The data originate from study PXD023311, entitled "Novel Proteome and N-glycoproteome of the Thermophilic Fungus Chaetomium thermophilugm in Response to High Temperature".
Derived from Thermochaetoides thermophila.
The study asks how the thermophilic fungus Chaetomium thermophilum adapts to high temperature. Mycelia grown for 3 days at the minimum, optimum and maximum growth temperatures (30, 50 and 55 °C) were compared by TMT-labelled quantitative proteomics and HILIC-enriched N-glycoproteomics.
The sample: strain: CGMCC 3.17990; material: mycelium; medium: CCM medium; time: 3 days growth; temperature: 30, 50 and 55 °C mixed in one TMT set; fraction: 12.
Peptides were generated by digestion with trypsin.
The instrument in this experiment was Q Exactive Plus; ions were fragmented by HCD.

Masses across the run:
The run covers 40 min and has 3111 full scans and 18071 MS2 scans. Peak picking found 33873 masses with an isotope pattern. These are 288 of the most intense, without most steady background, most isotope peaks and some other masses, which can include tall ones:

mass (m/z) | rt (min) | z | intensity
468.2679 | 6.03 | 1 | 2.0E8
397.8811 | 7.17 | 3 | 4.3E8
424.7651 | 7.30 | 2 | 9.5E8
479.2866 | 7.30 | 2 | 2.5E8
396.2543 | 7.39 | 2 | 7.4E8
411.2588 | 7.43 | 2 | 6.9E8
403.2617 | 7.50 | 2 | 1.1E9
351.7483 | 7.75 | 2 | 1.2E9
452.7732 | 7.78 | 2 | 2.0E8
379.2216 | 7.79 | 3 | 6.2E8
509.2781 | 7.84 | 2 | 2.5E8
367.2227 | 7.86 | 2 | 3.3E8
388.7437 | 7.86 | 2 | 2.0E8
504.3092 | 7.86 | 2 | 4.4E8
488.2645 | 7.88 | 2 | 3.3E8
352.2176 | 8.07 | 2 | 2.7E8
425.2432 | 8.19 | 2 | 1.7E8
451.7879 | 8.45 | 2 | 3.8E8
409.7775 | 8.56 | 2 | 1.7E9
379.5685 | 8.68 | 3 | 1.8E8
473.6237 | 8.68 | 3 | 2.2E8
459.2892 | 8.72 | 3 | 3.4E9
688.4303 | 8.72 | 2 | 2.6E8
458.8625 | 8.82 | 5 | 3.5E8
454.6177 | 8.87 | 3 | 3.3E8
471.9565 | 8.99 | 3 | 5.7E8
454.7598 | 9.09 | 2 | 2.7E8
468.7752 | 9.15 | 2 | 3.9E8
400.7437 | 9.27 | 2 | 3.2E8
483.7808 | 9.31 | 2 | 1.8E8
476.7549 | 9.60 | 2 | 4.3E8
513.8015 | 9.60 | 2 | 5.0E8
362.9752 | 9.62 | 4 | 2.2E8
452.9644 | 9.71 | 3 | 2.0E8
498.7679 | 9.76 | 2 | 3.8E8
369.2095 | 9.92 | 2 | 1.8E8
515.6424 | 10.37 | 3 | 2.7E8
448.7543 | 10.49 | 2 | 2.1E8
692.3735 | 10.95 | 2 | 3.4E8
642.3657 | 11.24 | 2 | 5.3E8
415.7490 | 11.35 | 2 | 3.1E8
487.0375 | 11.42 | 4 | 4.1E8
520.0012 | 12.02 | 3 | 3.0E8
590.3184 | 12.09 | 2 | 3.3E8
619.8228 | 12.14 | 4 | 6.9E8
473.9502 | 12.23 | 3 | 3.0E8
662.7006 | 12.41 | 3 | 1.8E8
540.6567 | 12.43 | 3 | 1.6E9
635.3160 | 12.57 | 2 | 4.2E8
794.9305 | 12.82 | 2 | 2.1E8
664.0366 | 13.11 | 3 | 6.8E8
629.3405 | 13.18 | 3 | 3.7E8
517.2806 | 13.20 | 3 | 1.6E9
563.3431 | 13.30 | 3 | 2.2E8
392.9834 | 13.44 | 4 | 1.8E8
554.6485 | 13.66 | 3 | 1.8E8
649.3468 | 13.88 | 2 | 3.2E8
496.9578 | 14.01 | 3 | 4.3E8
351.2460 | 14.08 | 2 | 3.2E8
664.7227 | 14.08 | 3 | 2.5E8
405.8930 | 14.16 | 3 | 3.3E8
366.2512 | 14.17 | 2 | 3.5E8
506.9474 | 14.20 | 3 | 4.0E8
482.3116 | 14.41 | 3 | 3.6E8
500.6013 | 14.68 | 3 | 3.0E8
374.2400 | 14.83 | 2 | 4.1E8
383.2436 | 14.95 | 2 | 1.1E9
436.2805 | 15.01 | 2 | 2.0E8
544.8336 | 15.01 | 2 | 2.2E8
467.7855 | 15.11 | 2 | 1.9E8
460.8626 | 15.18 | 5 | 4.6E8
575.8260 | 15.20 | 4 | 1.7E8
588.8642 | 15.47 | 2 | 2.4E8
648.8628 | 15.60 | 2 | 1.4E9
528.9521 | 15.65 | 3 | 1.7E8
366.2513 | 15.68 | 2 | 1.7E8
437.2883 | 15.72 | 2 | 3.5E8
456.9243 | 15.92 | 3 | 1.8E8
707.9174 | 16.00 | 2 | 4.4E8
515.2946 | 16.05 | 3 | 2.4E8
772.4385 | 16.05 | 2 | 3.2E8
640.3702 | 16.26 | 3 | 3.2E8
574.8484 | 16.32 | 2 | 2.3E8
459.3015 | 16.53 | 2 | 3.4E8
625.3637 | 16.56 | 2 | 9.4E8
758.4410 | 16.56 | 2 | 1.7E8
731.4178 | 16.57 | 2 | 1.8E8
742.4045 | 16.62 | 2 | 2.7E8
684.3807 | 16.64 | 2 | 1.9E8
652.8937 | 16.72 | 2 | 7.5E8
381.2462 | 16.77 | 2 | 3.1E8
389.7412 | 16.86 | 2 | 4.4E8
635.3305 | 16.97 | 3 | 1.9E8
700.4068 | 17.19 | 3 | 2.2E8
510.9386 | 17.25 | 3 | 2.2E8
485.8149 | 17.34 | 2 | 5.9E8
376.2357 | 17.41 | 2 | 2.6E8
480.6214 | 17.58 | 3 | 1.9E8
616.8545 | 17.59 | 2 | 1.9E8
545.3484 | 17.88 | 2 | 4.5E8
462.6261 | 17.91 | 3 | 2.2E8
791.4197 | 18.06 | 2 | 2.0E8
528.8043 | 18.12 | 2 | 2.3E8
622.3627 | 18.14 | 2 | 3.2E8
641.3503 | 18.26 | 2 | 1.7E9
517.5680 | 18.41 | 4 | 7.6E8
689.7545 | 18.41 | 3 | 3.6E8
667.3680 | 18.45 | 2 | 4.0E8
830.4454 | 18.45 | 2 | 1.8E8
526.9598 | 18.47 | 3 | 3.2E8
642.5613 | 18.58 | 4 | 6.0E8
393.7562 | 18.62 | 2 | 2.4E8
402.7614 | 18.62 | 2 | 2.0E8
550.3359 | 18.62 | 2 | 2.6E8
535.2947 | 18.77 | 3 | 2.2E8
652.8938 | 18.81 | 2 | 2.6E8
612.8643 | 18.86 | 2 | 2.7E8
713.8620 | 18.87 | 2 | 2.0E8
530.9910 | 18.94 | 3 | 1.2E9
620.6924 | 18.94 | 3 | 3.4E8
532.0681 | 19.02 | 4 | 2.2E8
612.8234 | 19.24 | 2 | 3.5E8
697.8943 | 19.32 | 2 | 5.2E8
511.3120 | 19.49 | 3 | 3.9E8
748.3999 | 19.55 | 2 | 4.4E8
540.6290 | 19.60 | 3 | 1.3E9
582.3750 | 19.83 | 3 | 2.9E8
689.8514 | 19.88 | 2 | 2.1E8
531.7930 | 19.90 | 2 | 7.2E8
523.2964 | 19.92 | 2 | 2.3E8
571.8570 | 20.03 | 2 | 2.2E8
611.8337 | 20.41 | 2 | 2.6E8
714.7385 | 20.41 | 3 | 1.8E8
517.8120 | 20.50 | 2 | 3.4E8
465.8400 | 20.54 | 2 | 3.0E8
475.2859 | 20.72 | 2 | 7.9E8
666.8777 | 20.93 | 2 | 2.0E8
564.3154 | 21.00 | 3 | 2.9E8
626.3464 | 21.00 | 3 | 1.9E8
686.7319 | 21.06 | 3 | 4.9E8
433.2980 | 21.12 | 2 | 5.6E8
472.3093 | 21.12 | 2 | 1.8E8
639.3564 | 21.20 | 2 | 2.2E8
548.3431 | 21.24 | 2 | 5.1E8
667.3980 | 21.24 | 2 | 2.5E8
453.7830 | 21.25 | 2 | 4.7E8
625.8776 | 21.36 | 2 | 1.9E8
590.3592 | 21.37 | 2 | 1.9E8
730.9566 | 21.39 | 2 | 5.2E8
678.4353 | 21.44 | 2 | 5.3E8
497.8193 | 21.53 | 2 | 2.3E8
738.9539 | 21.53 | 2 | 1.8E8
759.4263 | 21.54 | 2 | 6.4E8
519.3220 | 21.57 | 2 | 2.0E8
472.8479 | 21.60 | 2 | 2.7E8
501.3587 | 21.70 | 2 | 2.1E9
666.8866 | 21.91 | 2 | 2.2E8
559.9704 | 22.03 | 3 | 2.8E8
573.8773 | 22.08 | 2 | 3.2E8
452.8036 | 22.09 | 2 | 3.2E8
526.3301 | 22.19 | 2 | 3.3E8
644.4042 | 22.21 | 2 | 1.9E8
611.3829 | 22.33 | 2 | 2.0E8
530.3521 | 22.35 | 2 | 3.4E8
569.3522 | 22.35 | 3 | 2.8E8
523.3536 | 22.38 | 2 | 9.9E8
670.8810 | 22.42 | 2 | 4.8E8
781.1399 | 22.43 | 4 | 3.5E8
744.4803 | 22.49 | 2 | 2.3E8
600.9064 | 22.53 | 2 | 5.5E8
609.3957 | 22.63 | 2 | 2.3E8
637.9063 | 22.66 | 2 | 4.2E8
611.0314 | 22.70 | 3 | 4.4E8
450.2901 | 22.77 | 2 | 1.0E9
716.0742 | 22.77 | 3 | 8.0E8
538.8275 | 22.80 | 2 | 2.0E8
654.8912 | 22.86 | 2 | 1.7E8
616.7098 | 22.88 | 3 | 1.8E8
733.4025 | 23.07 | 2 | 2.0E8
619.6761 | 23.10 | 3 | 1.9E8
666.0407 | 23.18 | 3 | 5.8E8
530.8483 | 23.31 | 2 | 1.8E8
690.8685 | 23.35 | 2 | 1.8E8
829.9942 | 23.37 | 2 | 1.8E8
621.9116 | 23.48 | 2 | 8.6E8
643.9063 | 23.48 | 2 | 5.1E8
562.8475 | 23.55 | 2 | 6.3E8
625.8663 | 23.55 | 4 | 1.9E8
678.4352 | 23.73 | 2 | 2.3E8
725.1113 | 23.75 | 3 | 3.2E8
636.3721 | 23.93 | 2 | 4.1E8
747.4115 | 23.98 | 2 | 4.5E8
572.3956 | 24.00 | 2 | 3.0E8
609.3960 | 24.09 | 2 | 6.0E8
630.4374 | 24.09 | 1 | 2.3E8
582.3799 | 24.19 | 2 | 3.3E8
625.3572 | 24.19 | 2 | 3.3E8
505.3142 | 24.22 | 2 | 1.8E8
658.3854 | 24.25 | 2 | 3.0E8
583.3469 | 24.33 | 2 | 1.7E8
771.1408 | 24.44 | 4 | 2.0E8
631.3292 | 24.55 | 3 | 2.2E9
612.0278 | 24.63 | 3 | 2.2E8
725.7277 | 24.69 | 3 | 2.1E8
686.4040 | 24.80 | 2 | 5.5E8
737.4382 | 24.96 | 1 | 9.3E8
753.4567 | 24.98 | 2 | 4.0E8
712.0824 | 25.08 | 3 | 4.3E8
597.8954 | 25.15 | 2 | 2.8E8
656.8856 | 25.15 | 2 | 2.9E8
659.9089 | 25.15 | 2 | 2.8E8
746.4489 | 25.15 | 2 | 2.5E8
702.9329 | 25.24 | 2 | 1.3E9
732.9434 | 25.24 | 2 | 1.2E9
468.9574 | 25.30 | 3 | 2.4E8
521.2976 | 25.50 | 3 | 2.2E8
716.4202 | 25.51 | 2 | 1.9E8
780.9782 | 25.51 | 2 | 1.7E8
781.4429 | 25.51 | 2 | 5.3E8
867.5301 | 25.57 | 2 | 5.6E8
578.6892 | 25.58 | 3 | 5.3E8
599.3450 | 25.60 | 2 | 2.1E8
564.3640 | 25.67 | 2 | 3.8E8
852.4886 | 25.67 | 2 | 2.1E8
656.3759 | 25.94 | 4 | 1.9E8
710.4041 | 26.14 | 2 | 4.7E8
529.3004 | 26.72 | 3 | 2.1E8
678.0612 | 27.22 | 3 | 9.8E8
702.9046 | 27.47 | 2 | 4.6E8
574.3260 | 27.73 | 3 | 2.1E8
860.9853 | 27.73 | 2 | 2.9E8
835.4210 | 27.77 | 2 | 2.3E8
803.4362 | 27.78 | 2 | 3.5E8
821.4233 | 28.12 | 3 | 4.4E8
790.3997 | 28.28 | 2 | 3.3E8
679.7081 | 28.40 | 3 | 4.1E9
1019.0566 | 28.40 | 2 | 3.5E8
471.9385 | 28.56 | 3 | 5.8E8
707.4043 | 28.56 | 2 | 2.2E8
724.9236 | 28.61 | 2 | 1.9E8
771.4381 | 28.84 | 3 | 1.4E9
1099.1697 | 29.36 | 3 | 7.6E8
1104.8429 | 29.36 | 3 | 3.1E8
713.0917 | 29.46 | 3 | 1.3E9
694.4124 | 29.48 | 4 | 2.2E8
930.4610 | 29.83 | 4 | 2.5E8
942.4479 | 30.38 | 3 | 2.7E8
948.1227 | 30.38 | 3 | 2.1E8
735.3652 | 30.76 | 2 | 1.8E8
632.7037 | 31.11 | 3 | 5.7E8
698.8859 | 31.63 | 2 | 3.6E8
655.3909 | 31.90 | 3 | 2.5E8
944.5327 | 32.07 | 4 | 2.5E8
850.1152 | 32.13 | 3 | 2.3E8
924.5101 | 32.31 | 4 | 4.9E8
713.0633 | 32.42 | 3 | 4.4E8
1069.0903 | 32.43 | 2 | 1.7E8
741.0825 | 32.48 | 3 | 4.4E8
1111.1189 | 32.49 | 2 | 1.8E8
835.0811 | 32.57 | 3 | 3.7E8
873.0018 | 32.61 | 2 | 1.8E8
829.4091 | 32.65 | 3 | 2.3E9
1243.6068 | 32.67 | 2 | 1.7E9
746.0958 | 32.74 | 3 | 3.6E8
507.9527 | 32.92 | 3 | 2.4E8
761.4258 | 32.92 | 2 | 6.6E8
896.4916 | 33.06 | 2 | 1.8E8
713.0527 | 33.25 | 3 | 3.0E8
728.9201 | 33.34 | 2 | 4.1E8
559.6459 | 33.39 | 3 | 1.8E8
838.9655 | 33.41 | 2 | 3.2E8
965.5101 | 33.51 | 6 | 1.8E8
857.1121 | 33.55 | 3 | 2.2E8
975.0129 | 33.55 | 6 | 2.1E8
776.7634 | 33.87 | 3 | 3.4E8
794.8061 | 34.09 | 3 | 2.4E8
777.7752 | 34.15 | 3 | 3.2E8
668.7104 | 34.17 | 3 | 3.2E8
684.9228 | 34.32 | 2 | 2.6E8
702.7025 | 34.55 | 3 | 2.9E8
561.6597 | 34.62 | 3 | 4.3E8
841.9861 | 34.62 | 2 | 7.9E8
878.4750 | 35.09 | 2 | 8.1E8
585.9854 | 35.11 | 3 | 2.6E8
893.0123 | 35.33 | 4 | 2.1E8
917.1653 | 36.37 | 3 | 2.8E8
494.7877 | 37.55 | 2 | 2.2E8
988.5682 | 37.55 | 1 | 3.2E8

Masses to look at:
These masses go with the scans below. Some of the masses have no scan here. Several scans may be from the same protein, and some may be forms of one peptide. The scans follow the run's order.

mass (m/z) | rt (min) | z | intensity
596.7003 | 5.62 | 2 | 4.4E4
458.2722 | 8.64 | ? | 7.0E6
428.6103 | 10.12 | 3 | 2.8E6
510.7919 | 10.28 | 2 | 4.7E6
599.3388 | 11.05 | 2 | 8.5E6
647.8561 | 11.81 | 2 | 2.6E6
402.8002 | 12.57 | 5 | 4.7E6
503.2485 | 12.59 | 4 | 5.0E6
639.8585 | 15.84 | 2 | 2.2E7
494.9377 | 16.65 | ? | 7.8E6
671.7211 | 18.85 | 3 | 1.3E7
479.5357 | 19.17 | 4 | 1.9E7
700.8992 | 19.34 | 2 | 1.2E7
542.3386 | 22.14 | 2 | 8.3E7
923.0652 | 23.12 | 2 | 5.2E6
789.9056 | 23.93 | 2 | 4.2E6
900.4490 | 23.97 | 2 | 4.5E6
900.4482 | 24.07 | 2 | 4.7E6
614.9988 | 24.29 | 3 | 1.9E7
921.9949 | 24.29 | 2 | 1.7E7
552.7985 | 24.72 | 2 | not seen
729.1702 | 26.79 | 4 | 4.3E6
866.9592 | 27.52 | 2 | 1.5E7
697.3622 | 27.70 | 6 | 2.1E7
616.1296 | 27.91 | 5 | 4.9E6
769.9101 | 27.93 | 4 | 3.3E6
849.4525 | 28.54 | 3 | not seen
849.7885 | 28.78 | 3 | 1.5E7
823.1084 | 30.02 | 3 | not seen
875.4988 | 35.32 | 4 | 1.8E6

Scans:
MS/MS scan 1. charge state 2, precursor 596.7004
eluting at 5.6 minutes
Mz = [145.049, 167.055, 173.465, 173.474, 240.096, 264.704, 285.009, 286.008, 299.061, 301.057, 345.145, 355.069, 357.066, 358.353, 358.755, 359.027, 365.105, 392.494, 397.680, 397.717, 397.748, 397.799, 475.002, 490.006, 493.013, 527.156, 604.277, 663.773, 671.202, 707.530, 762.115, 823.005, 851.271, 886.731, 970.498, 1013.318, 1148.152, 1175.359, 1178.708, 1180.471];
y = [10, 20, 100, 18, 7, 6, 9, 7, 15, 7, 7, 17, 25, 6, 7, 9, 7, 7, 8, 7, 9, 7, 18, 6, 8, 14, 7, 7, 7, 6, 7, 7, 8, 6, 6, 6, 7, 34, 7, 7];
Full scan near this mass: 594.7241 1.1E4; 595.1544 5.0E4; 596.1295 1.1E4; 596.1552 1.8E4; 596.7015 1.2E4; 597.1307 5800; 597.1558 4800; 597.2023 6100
Putative peptide: no peptide assigned

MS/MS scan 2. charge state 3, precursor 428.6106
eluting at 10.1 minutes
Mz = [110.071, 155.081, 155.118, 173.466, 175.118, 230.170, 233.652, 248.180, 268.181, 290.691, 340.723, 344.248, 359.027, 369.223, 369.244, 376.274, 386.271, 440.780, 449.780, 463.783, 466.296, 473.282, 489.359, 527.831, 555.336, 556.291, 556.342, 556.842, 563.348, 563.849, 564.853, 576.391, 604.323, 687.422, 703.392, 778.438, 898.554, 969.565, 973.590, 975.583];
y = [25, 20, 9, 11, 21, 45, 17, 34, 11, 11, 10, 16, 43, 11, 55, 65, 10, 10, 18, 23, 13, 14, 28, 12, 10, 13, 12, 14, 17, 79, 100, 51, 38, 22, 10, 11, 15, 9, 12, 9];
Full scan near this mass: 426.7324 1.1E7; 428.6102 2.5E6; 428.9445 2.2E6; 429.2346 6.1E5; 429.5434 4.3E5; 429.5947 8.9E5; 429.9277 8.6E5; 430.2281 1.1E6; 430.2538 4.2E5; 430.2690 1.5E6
Putative peptide: [TMT6plex]-RPPQSLK[TMT6plex] (prob. 99%)
Peak assignments: 376.274: y1; 489.359: y2; 576.391: y3; 898.554: y6; 449.780: y6^2; 386.271: b1; 290.691: b3^2; 687.422: y4-NH3; 440.780: y6-H2O^2; 466.296: b2-NH3; 233.652: b2-NH3^2; 563.348: b3-NH3; 778.438: b5-NH3; 230.170: cleaved tag

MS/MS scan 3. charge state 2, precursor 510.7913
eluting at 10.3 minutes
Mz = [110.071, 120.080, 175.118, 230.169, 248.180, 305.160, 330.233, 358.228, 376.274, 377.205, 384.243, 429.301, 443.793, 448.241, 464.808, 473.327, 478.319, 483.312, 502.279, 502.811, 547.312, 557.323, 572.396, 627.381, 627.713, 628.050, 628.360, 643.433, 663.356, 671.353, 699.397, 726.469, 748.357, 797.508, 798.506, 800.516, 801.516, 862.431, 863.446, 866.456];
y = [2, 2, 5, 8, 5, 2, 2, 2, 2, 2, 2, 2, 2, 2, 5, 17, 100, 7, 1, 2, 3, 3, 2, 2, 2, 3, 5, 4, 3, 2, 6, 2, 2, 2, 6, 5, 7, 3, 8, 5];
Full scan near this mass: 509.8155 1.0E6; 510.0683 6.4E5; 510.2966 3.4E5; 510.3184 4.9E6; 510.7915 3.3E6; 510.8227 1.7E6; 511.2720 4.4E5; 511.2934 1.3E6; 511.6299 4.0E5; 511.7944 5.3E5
Putative peptide: [TMT6plex]-QAQAAFR (prob. 90%)
Peak assignments: 175.118: y1; 663.356: y6; 358.228: b1; 557.323: b3; 628.360: b4; 699.397: b5; 305.160: y2-NH3; 330.233: a1; 502.279: precursor-NH3^2; 120.080: imm. F; 230.169: cleaved tag

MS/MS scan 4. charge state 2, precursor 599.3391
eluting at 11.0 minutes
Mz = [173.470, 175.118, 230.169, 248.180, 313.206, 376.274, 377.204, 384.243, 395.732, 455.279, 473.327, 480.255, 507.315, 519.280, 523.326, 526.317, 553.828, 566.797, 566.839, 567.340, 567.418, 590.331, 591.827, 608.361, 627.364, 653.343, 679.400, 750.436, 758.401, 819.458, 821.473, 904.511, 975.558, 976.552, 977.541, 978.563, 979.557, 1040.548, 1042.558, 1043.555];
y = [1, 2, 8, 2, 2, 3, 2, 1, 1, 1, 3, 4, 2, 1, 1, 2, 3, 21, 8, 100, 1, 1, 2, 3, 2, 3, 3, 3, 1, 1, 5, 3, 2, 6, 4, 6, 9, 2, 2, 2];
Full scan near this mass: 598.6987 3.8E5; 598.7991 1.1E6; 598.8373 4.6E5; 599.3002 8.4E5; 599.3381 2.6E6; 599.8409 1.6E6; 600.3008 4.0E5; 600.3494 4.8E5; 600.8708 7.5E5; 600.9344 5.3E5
Putative peptide: [TMT6plex]-M[Oxidation]AAATMK[TMT6plex] (prob. 90%)
Peak assignments: 376.274: y1; 507.315: y2; 608.361: y3; 679.400: y4; 750.436: y5; 821.473: y6; 377.204: b1; 519.280: b3; 384.243: b2-CH4SO; 455.279: b3-CH4SO; 526.317: b4-CH4SO; 627.364: b5-CH4SO; 758.401: b6-CH4SO; 567.340: precursor-CH4SO^2; 590.331: precursor-H2O^2; 230.169: cleaved tag

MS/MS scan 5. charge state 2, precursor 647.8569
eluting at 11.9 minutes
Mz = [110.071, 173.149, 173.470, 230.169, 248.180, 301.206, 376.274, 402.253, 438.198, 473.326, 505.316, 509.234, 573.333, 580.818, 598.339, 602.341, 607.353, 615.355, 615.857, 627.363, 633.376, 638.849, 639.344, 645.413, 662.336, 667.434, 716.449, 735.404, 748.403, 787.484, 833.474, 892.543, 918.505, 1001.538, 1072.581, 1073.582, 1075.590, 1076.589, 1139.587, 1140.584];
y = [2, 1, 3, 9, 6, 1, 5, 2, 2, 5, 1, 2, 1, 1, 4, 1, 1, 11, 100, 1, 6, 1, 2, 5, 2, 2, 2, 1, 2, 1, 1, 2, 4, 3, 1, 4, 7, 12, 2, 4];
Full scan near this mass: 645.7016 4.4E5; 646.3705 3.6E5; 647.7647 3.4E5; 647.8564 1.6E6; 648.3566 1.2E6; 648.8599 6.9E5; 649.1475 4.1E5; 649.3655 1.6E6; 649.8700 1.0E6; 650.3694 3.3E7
Putative peptide: [TMT6plex]-M[Oxidation]GLDQEK[TMT6plex] (prob. 99%)
Peak assignments: 376.274: y1; 505.316: y2; 633.376: y3; 748.403: y4; 918.505: y6; 662.336: b4; 598.339: b4-CH4SO; 615.857: precursor-CH4SO^2; 638.849: precursor-H2O^2; 639.344: precursor-NH3^2; 230.169: cleaved tag

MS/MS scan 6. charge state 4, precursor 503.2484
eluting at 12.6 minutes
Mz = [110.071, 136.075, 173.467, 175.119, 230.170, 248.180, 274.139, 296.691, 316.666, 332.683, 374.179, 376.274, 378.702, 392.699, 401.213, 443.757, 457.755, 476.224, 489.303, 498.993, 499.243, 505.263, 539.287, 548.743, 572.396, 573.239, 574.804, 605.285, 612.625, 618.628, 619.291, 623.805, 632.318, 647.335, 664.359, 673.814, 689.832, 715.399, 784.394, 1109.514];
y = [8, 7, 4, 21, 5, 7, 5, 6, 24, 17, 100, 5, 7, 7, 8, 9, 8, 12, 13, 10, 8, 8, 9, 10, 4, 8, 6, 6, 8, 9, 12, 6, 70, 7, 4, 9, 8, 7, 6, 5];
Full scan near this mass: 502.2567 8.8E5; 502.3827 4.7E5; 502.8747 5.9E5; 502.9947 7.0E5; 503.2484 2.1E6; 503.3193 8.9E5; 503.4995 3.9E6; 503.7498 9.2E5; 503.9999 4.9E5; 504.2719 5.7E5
Putative peptide: [TMT6plex]-YRDHIYADDRWDR (prob. 99%)
Peak assignments: 175.119: y1; 476.224: y3; 632.318: y4; 316.666: y4^2; 374.179: y5^2; 548.743: y8^2; 605.285: y9^2; 673.814: y10^2; 664.359: b3; 332.683: b3^2; 401.213: b4^2; 457.755: b5^2; 539.287: b6^2; 574.804: b7^2; 689.832: b9^2; 612.625: b12^3; 647.335: b3-NH3; 784.394: b4-NH3; 392.699: b4-NH3^2; 623.805: b8-NH3^2; 498.993: precursor-NH3^4; 573.239: int. DDRW; 110.071: imm. H; 136.075: imm. Y; 230.170: cleaved tag; 499.243: precursor-NH3^4 isotope

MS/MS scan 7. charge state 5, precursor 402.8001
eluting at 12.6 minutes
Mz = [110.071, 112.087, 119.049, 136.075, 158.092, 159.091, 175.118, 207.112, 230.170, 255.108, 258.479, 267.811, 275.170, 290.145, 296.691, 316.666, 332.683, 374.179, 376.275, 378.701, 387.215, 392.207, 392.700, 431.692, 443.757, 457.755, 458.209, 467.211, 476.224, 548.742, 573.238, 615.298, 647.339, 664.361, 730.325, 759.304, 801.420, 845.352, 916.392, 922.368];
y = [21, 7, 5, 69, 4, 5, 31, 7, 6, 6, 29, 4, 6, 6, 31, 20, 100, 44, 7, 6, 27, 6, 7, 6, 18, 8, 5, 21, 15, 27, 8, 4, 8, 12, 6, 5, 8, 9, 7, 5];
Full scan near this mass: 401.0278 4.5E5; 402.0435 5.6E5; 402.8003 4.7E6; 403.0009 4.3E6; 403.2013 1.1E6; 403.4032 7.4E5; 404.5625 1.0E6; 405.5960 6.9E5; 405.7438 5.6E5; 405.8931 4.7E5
Same neutral mass as scan 6, in a different charge state and at about the same time. Shared peaks include that scan's b3, b3^2, b5^2, y1, y3, y4^2, y5^2 and y8^2.
Putative peptide: [TMT6plex]-YRDHIYADDRWDR (prob. 99%)
Peak assignments: 175.118: y1; 290.145: y2; 476.224: y3; 316.666: y4^2; 374.179: y5^2; 431.692: y6^2; 467.211: y7^2; 548.742: y8^2; 275.170: b2^2; 664.361: b3; 332.683: b3^2; 801.420: b4; 267.811: b4^3; 457.755: b5^2; 158.092: y1-NH3; 458.209: y3-H2O; 615.298: y4-NH3; 730.325: y5-NH3; 845.352: y6-NH3; 916.392: y7-NH3; 647.339: b3-NH3; 392.207: b4-H2O^2; 392.700: b4-NH3^2; 573.238: int. DDRW; 110.071: imm. H; 112.087: imm. R-NH3; 136.075: imm. Y; 159.091: imm. W; 230.170: cleaved tag

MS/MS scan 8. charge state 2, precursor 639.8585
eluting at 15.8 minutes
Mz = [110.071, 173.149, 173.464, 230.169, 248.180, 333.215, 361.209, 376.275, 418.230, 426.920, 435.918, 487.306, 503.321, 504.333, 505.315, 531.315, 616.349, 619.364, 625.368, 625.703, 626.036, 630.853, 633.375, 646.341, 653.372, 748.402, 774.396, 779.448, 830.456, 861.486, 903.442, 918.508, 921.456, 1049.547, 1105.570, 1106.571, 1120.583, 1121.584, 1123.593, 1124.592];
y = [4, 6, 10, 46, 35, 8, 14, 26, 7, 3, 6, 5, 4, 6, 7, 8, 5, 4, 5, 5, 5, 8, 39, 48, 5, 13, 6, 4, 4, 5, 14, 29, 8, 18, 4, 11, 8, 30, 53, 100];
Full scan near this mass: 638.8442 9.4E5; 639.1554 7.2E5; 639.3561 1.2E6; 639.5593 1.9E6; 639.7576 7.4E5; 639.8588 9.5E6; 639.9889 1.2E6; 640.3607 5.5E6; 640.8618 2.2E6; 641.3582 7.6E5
Against scan 5, this peptide measures about 16.00 Da lighter. Shared peaks include scan 5's y1, y2, y3, y4 and y6. Shifted by that mass: scan 5's b4 to 646.341.
Putative peptide: [TMT6plex]-MGLDQEK[TMT6plex] (prob. 99%)
Peak assignments: 376.275: y1; 505.315: y2; 633.375: y3; 748.402: y4; 861.486: y5; 918.508: y6; 361.209: b1; 418.230: b2; 531.315: b3; 646.341: b4; 774.396: b5; 903.442: b6; 487.306: y2-H2O; 616.349: y3-NH3; 333.215: a1; 503.321: a3; 630.853: precursor-H2O^2; 230.169: cleaved tag

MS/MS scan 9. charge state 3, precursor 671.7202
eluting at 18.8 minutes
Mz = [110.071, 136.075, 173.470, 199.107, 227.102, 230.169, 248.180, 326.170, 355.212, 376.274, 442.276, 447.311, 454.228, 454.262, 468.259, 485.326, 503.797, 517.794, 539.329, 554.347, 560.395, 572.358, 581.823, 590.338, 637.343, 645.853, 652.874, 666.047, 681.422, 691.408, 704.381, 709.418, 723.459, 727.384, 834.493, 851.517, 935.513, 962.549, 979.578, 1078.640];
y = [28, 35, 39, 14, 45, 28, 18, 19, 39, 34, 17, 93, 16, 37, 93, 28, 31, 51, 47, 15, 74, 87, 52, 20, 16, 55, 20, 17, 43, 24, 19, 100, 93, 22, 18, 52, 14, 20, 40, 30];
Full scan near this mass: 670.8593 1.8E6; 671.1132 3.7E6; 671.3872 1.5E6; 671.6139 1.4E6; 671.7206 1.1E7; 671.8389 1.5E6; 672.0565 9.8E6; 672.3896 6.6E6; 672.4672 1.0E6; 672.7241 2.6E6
Putative peptide: [TMT6plex]-AALSHPEVQQYIAK[TMT6plex] (prob. 99%)
Peak assignments: 376.274: y1; 447.311: y2; 560.395: y3; 723.459: y4; 851.517: y5; 979.578: y6; 1078.640: y7; 652.874: y9^2; 485.326: b3; 572.358: b4; 709.418: b5; 355.212: b5^2; 935.513: b7; 468.259: b7^2; 517.794: b8^2; 581.823: b9^2; 645.853: b10^2; 727.384: b11^2; 834.493: y5-NH3; 962.549: y6-NH3; 554.347: b4-H2O; 691.408: b5-H2O; 637.343: b10-NH3^2; 681.422: a5; 666.047: precursor-NH3^3; 199.107: int. PE-CO; 227.102: int. PE; 326.170: int. PEV; 454.228: int. PEVQ; 110.071: imm. H; 136.075: imm. Y; 230.169: cleaved tag

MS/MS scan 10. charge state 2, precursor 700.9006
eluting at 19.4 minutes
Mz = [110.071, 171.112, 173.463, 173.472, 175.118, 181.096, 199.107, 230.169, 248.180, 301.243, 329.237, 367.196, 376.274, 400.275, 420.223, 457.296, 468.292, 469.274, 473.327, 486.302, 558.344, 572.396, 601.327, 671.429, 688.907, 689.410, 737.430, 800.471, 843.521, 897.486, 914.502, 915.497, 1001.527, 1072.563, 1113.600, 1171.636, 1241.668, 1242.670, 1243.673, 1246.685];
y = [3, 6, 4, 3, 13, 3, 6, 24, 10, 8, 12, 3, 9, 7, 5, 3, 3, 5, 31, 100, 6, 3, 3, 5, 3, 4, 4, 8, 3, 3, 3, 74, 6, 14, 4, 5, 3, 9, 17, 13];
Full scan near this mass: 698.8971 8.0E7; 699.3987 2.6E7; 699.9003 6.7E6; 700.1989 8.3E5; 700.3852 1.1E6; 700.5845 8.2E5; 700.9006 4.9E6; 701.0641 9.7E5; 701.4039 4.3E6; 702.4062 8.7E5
Putative peptide: [TMT6plex]-VAGTLEDPTLR (prob. 99%)
Peak assignments: 175.118: y1; 486.302: y4; 601.327: y5; 1001.527: y9; 1072.563: y10; 329.237: b1; 400.275: b2; 457.296: b3; 558.344: b4; 671.429: b5; 800.471: b6; 915.497: b7; 1113.600: b9; 468.292: y4-H2O; 469.274: y4-NH3; 897.486: b7-H2O; 301.243: a1; 171.112: int. PT-CO; 181.096: int. PT-H2O; 199.107: int. PT; 230.169: cleaved tag

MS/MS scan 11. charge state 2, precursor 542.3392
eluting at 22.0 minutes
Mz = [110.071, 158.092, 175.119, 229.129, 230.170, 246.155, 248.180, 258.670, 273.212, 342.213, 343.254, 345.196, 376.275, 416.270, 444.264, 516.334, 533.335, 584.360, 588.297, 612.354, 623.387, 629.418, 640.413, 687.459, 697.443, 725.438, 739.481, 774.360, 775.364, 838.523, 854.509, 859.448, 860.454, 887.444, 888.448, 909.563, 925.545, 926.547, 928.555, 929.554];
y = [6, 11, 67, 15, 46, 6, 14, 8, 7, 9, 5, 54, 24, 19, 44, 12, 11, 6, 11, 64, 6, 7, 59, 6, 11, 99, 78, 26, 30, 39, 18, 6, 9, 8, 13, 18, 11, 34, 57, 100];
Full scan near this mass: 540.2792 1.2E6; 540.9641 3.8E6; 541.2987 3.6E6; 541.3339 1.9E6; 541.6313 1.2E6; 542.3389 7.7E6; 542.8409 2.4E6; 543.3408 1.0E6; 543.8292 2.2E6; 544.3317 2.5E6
Putative peptide: [TMT6plex]-DVPALLAR (prob. 99%)
Peak assignments: 175.119: y1; 246.155: y2; 640.413: y6; 739.481: y7; 345.196: b1; 444.264: b2; 612.354: b4; 725.438: b5; 838.523: b6; 909.563: b7; 158.092: y1-NH3; 229.129: y2-NH3; 342.213: y3-NH3; 623.387: y6-NH3; 416.270: a2; 584.360: a4; 697.443: a5; 533.335: precursor-H2O^2; 230.170: cleaved tag

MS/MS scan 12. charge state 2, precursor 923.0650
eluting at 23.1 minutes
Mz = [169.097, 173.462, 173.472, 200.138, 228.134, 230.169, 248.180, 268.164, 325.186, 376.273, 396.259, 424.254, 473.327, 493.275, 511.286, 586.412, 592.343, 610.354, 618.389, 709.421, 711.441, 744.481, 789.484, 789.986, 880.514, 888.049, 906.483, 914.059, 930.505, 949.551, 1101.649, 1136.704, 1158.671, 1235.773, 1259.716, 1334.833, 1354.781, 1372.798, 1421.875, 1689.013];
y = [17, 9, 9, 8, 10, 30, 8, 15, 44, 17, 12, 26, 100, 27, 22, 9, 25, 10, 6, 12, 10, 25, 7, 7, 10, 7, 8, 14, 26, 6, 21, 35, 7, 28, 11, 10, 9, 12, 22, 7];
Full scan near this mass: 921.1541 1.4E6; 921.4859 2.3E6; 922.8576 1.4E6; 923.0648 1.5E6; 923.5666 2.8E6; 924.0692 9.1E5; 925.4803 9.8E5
Putative peptide: no reliable match

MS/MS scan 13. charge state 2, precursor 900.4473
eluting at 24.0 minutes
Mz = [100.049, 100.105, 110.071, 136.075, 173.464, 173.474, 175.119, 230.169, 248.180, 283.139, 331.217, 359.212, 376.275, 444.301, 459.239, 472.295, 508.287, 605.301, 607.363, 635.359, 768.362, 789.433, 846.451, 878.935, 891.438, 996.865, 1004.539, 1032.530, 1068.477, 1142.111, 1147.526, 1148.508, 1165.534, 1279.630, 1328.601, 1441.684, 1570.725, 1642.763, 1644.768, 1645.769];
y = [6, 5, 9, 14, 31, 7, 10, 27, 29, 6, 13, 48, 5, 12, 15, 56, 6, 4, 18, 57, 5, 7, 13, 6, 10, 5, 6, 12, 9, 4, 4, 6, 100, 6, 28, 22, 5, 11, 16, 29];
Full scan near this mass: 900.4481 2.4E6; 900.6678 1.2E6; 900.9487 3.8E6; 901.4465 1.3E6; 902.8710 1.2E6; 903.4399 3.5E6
Putative peptide: [TMT6plex]-ELYPGGWYTNQSR (prob. 99%)
Peak assignments: 175.119: y1; 605.301: y5; 768.362: y6; 1068.477: y9; 1165.534: y10; 1328.601: y11; 1441.684: y12; 359.212: b1; 472.295: b2; 635.359: b3; 789.433: b5; 846.451: b6; 1032.530: b7; 1147.526: y10-H2O; 1148.508: y10-NH3; 331.217: a1; 444.301: a2; 607.363: a3; 1004.539: a7; 891.438: precursor-H2O^2; 136.075: imm. Y; 230.169: cleaved tag

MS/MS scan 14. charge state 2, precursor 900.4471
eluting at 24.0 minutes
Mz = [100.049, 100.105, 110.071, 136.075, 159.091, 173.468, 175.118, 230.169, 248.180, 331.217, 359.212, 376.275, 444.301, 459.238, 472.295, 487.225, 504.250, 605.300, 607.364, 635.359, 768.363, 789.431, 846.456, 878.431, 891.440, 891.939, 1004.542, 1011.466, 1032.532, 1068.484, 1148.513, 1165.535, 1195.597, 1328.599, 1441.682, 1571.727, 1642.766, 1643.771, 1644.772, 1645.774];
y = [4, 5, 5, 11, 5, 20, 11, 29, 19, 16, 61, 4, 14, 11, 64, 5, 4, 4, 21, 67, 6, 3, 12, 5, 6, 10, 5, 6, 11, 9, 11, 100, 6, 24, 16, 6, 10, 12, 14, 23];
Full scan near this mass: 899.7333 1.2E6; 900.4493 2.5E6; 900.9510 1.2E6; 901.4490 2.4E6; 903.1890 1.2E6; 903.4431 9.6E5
The same precursor as scan 13 and at about the same time. Recurring here: that scan's b7, y1, y5, y6, y9, y10, y11 and y12.
Putative peptide: [TMT6plex]-ELYPGGWYTNQSR (prob. 99%)
Peak assignments: 175.118: y1; 504.250: y4; 605.300: y5; 768.363: y6; 1011.466: y8; 1068.484: y9; 1165.535: y10; 1328.599: y11; 1441.682: y12; 359.212: b1; 472.295: b2; 635.359: b3; 789.431: b5; 846.456: b6; 1032.532: b7; 1195.597: b8; 487.225: y4-NH3; 1148.513: y10-NH3; 331.217: a1; 444.301: a2; 607.364: a3; 1004.542: a7; 891.440: precursor-H2O^2; 891.939: precursor-NH3^2; 136.075: imm. Y; 159.091: imm. W; 230.169: cleaved tag

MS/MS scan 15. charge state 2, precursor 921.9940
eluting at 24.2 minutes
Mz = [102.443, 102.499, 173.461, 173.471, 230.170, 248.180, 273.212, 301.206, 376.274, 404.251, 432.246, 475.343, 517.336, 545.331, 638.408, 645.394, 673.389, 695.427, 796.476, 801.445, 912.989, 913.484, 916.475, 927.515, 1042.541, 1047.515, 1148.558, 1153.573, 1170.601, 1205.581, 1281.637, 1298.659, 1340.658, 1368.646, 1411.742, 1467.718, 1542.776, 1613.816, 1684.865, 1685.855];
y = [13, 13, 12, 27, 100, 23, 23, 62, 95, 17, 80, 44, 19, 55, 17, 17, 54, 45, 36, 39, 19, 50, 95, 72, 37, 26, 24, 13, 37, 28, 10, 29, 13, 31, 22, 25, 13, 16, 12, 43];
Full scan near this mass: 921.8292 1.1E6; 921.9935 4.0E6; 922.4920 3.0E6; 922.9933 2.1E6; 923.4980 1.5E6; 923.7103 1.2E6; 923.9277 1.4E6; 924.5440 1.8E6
Putative peptide: [TMT6plex]-AMLQQDMTGYVK[TMT6plex] (prob. 99%)
Peak assignments: 376.274: y1; 475.343: y2; 638.408: y3; 695.427: y4; 796.476: y5; 927.515: y6; 1042.541: y7; 1170.601: y8; 1298.659: y9; 1411.742: y10; 1542.776: y11; 301.206: b1; 432.246: b2; 545.331: b3; 673.389: b4; 801.445: b5; 916.475: b6; 1047.515: b7; 1148.558: b8; 1205.581: b9; 1368.646: b10; 1467.718: b11; 1153.573: y8-NH3; 1281.637: y9-NH3; 273.212: a1; 404.251: a2; 517.336: a3; 645.394: a4; 1340.658: a10; 912.989: precursor-H2O^2; 913.484: precursor-NH3^2; 230.170: cleaved tag

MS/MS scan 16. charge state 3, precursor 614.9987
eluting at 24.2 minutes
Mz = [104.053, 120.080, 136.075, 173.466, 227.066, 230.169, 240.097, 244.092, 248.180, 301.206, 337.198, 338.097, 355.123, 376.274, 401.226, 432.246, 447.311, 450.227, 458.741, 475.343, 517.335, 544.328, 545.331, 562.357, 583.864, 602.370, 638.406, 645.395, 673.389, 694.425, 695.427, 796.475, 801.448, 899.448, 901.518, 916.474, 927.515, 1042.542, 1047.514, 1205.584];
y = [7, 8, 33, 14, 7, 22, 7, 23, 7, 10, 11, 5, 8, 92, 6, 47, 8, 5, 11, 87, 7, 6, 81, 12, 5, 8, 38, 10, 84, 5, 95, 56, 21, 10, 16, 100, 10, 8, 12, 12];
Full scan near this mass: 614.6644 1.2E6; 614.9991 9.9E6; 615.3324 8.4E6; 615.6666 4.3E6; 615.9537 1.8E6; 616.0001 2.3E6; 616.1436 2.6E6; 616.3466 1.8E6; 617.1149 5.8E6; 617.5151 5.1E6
Same neutral mass as scan 15, at another charge and at about the same time. The peaks in common include that scan's b9, y1, y2, y3, y4, y5, y6 and y7.
Putative peptide: [TMT6plex]-AMLQQDMTGYVK[TMT6plex] (prob. 99%)
Peak assignments: 376.274: y1; 475.343: y2; 638.406: y3; 695.427: y4; 796.475: y5; 927.515: y6; 1042.542: y7; 301.206: b1; 432.246: b2; 545.331: b3; 673.389: b4; 801.448: b5; 916.474: b6; 1047.514: b7; 1205.584: b9; 899.448: b6-NH3; 517.335: a3; 645.395: a4; 244.092: int. QD; 104.053: imm. M; 136.075: imm. Y; 230.169: cleaved tag

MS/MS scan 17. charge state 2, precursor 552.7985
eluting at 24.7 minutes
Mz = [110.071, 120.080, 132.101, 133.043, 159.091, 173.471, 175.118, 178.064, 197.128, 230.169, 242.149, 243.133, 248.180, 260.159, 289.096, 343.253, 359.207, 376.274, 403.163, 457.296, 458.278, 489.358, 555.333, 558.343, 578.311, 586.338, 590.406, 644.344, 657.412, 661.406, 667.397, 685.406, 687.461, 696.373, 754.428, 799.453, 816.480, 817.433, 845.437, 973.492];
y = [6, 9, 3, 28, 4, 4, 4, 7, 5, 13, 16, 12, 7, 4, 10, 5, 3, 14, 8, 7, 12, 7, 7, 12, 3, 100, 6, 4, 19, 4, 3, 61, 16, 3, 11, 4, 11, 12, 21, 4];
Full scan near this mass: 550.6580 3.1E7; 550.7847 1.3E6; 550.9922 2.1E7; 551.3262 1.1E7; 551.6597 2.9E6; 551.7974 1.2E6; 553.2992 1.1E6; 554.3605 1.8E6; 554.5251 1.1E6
Putative peptide: [TMT6plex]-LGGEVC[Carbamidomethyl]QL (prob. 99%)
Peak assignments: 132.101: y1; 260.159: y2; 343.253: b1; 457.296: b3; 586.338: b4; 685.406: b5; 845.437: b6; 973.492: b7; 242.149: y2-H2O; 243.133: y2-NH3; 403.163: y3-NH3; 667.397: b5-H2O; 558.343: a4; 657.412: a5; 289.096: int. C[Carbamidomethyl]Q; 133.043: imm. C(cam); 230.169: cleaved tag

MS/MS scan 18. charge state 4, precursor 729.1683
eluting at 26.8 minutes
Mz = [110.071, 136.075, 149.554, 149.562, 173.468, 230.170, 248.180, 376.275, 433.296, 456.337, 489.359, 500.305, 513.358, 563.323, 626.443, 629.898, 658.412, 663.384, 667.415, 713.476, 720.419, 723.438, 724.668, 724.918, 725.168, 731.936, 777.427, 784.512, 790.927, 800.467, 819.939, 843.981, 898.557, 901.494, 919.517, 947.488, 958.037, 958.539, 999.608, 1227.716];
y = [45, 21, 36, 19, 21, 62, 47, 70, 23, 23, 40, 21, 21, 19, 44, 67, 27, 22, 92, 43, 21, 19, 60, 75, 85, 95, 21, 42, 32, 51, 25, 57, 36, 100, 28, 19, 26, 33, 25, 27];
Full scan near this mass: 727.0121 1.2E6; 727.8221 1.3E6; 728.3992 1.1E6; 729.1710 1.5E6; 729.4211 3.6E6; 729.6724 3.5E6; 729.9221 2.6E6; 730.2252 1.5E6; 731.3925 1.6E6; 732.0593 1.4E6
Putative peptide: unassigned

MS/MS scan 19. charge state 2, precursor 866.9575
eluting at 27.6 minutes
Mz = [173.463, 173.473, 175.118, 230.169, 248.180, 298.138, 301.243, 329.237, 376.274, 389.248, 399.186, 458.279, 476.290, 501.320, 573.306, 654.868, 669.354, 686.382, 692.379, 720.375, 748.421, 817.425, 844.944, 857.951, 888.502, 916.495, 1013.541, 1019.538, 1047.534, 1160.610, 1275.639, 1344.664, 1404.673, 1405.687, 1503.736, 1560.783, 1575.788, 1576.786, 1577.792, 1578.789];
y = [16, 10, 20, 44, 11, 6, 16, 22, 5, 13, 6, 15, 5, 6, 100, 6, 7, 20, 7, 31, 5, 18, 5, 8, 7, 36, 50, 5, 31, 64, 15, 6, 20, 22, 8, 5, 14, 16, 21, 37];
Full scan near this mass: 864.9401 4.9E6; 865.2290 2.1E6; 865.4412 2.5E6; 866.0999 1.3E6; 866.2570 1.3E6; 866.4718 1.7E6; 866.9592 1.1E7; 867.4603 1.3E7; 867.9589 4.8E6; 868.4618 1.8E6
Putative peptide: [TMT6plex]-VEDFPVMPAETIR (prob. 99%)
Peak assignments: 175.118: y1; 389.248: y3; 686.382: y6; 1013.541: y9; 1160.610: y10; 1275.639: y11; 1404.673: y12; 329.237: b1; 458.279: b2; 573.306: b3; 720.375: b4; 817.425: b5; 916.495: b6; 1047.534: b7; 1344.664: b10; 669.354: y6-NH3; 301.243: a1; 692.379: a4; 888.502: a6; 1019.538: a7; 857.951: precursor-H2O^2; 298.138: int. PAE; 399.186: int. PAET; 230.169: cleaved tag; 1405.687: y12 isotope

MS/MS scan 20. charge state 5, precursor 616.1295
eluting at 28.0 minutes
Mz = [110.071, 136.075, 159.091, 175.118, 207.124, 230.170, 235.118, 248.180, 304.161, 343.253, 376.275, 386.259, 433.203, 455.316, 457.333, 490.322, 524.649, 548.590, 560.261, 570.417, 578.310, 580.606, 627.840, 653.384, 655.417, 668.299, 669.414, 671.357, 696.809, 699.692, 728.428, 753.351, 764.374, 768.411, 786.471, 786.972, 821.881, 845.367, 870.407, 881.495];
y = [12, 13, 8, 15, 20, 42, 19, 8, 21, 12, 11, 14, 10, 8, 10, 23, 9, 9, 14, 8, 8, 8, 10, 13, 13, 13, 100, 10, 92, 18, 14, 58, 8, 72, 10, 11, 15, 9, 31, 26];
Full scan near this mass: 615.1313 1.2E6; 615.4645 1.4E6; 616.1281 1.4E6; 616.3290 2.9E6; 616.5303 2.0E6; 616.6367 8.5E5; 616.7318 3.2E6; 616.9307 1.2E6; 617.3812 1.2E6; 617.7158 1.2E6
Putative peptide: [TMT6plex]-IFYDLVK[TMT6plex]PHLGSEWAGTRDEER (prob. 99%)
Peak assignments: 175.118: y1; 304.161: y2; 433.203: y3; 560.261: y9^2; 668.299: y11^2; 696.809: y12^2; 753.351: y13^2; 821.881: y14^2; 870.407: y15^2; 580.606: y15^3; 699.692: y16^3; 343.253: b1; 490.322: b2; 653.384: b3; 768.411: b4; 881.495: b5; 669.414: b7^2; 786.471: b9^2; 524.649: b9^3; 845.367: y7-NH3; 207.124: int. PH-CO; 235.118: int. PH; 455.316: int. K[TMT6plex]P; 457.333: int. VK[TMT6plex]; 570.417: int. LVK[TMT6plex]; 110.071: imm. H; 136.075: imm. Y; 159.091: imm. W; 230.170: cleaved tag; 786.972: b9^2 isotope

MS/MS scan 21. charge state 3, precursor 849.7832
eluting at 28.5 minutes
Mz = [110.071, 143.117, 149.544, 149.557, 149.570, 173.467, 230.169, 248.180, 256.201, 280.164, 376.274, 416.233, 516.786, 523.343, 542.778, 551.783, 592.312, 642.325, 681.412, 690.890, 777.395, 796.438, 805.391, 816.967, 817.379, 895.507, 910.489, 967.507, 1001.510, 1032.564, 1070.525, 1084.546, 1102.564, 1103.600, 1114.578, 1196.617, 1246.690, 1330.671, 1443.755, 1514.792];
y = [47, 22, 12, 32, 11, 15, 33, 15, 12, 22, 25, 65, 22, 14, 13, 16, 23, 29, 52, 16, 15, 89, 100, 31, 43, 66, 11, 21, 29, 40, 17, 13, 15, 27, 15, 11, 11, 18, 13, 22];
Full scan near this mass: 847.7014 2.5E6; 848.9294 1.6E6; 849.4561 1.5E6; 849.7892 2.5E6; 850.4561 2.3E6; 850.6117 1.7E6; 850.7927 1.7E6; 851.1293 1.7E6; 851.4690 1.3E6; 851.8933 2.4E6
Putative peptide: [TMT6plex]-ADPEYPVTVELAHVDGTFK[TMT6plex] at M+1 (prob. 90%)
Peak assignments: 376.274: y1; 523.343: y2; 681.412: y4; 796.438: y5; 895.507: y6; 1032.564: y7; 516.786: y7^2; 1103.600: y8; 416.233: b2; 642.325: b4; 805.391: b5; 1001.510: b7; 1102.564: b8; 1330.671: b10; 1443.755: b11; 1514.792: b12; 1114.578: y18-H2O^2; 1084.546: b8-H2O; 777.395: a5; 110.071: imm. H; 230.169: cleaved tag

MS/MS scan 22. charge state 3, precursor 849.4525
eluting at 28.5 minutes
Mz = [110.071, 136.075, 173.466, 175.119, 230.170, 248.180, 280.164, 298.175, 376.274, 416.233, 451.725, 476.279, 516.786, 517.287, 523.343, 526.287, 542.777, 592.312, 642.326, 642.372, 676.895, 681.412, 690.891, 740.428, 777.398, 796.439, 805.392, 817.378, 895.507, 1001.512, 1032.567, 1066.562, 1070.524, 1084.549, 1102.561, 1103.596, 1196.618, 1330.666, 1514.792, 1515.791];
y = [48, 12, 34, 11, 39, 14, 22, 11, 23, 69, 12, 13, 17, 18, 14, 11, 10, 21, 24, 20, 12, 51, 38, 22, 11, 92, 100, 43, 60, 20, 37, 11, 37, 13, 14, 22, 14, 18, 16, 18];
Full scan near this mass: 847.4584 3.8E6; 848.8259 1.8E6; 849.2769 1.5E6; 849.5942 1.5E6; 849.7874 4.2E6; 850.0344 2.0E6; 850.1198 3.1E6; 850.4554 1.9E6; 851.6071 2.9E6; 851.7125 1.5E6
Putative peptide: [TMT6plex]-ADPEYPVTVELAHVDGTFK[TMT6plex] (prob. 99%)
Peak assignments: 376.274: y1; 523.343: y2; 681.412: y4; 796.439: y5; 895.507: y6; 1032.567: y7; 516.786: y7^2; 1103.596: y8; 416.233: b2; 642.326: b4; 805.392: b5; 1001.512: b7; 1102.561: b8; 1330.666: b10; 1514.792: b12; 1084.549: b8-H2O; 777.398: a5; 280.164: int. PVT-H2O; 298.175: int. PVT; 526.287: int. PVTVE; 110.071: imm. H; 136.075: imm. Y; 230.170: cleaved tag; 517.287: y7^2 isotope; 1515.791: b12 isotope

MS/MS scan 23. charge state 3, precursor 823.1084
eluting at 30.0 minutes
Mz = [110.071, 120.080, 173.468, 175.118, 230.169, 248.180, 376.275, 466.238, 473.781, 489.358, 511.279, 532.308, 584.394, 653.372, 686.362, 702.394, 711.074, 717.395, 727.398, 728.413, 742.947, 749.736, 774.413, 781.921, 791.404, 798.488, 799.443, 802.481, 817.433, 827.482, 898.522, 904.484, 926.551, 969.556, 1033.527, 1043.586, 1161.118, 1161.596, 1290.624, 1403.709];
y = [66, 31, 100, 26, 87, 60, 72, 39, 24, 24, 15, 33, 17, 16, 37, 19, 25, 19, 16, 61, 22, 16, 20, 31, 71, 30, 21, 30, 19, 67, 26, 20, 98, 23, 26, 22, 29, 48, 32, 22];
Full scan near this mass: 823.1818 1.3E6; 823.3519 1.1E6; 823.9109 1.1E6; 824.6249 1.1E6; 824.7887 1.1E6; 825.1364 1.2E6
Putative peptide: [TMT6plex]-VVDANVVHLEQEIPLN[Deamidated]GSFR at M+1 (prob. 70%)
Peak assignments: 175.118: y1; 466.238: y4; 791.404: y7; 904.484: y8; 1033.527: y9; 1161.596: y10; 1290.624: y11; 1403.709: y12; 728.413: b5; 827.482: b6; 926.551: b7; 532.308: b8^2; 653.372: b10^2; 717.395: b11^2; 781.921: b12^2; 110.071: imm. H; 120.080: imm. F; 230.169: cleaved tag

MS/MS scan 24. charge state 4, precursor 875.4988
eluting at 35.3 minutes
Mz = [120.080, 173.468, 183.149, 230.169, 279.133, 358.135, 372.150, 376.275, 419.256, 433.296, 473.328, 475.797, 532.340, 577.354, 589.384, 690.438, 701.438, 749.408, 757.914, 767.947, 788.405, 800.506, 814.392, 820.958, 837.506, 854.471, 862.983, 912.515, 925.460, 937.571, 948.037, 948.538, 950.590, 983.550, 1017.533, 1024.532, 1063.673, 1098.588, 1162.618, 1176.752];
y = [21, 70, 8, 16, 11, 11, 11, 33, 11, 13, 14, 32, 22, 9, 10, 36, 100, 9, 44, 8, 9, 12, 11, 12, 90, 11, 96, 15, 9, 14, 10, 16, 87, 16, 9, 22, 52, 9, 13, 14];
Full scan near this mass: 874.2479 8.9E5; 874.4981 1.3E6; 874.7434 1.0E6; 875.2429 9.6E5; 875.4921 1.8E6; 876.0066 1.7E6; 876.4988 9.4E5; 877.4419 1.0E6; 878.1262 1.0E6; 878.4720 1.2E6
Putative peptide: [TMT6plex]-IAYLFILLGANDAAVPLPTNHQHVPLDK[TMT6plex] (prob. 99%)
Peak assignments: 376.275: y1; 701.438: y4; 800.506: y5; 937.571: y6; 757.914: y11^2; 862.983: y13^2; 912.515: y14^2; 948.037: y15^2; 983.550: y16^2; 577.354: b3; 690.438: b4; 837.506: b5; 950.590: b6; 1063.673: b7; 1176.752: b8; 749.408: y11-NH3^2; 854.471: y13-NH3^2; 358.135: int. GAND; 372.150: int. ANDA; 120.080: imm. F; 230.169: cleaved tag; 948.538: y15^2 isotope

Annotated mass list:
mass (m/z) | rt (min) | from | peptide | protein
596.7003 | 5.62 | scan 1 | unknown | -
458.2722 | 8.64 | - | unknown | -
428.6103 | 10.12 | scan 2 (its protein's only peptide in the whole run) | [TMT6plex]-RPPQSLK[TMT6plex] | P-type Na(+) transporter (G0SBC9) (rests on one peptide)
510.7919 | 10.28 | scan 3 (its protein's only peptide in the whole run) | [TMT6plex]-QAQAAFR | Putative sequence-specific DNA binding protein (G0S429) (rests on one peptide)
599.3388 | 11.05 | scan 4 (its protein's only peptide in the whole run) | [TMT6plex]-M[Oxidation]AAATMK[TMT6plex] | aldehyde dehydrogenase (NAD(+)) (G0S5B6) (rests on one peptide)
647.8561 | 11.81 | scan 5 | [TMT6plex]-M[Oxidation]GLDQEK[TMT6plex] | Phenol 2-monooxygenase-like protein (G0S261)
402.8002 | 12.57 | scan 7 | [TMT6plex]-YRDHIYADDRWDR | Phenol 2-monooxygenase-like protein (G0S261)
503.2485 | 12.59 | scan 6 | [TMT6plex]-YRDHIYADDRWDR | Phenol 2-monooxygenase-like protein (G0S261)
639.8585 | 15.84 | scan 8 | [TMT6plex]-MGLDQEK[TMT6plex] | Phenol 2-monooxygenase-like protein (G0S261)
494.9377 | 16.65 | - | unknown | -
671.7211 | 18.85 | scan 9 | [TMT6plex]-AALSHPEVQQYIAK[TMT6plex] | Amine oxidase (G0S2D0)
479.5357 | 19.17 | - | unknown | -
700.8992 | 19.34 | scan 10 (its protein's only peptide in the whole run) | [TMT6plex]-VAGTLEDPTLR | Peptidase S54 rhomboid domain-containing protein (G0SEY6) (rests on one peptide)
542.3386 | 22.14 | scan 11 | [TMT6plex]-DVPALLAR | Phenol 2-monooxygenase-like protein (G0S261)
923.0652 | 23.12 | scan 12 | unknown | -
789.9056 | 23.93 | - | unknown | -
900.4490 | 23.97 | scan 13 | [TMT6plex]-ELYPGGWYTNQSR | Amine oxidase (G0S2D0)
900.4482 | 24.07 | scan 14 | [TMT6plex]-ELYPGGWYTNQSR | Amine oxidase (G0S2D0)
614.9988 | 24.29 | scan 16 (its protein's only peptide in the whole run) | [TMT6plex]-AMLQQDMTGYVK[TMT6plex] | Peptide hydrolase (G0S799) (rests on one peptide)
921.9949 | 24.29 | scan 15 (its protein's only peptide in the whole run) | [TMT6plex]-AMLQQDMTGYVK[TMT6plex] | Peptide hydrolase (G0S799) (rests on one peptide)
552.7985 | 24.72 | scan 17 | [TMT6plex]-LGGEVC[Carbamidomethyl]QL | Phenol 2-monooxygenase-like protein (G0S261)
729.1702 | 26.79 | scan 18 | unknown | -
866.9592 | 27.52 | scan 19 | [TMT6plex]-VEDFPVMPAETIR | Amine oxidase (G0S2D0)
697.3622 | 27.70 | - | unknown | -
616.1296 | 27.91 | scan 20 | [TMT6plex]-IFYDLVK[TMT6plex]PHLGSEWAGTRDEER | SGNH hydrolase-type esterase domain-containing protein (G0S548)
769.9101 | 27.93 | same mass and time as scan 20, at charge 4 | [TMT6plex]-IFYDLVK[TMT6plex]PHLGSEWAGTRDEER | SGNH hydrolase-type esterase domain-containing protein (G0S548)
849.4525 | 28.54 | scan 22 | [TMT6plex]-ADPEYPVTVELAHVDGTFK[TMT6plex] | Phenol 2-monooxygenase-like protein (G0S261)
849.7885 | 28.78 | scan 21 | [TMT6plex]-ADPEYPVTVELAHVDGTFK[TMT6plex] at M+1 | Phenol 2-monooxygenase-like protein (G0S261)
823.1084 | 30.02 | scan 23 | [TMT6plex]-VVDANVVHLEQEIPLN[Deamidated]GSFR at M+1 (uncertain) | Phenol 2-monooxygenase-like protein (G0S261), if the peptide is right
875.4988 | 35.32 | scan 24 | [TMT6plex]-IAYLFILLGANDAAVPLPTNHQHVPLDK[TMT6plex] | SGNH hydrolase-type esterase domain-containing protein (G0S548)

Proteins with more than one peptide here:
- Scans 5, 6, 7, 8, 11, 17, 21 and 22: 5 peptides of Phenol 2-monooxygenase-like protein (CTHT_0016100, G0S261, Chaetomium thermophilum). These scans cover residues 159-177, 565-585, 598-604 and 644-651 of its 651 residues. Scan 23 may belong here too.
- Scans 9, 13, 14 and 19: 3 peptides of Amine oxidase (CTHT_0016800, G0S2D0, Chaetomium thermophilum). These scans cover residues 138-151, 597-609 and 644-656 of its 1164 residues.
- Scans 20 and 24: 2 peptides of SGNH hydrolase-type esterase domain-containing protein (CTHT_0024070, G0S548, Chaetomium thermophilum). These scans cover residues 73-100 and 226-247 of its 272 residues.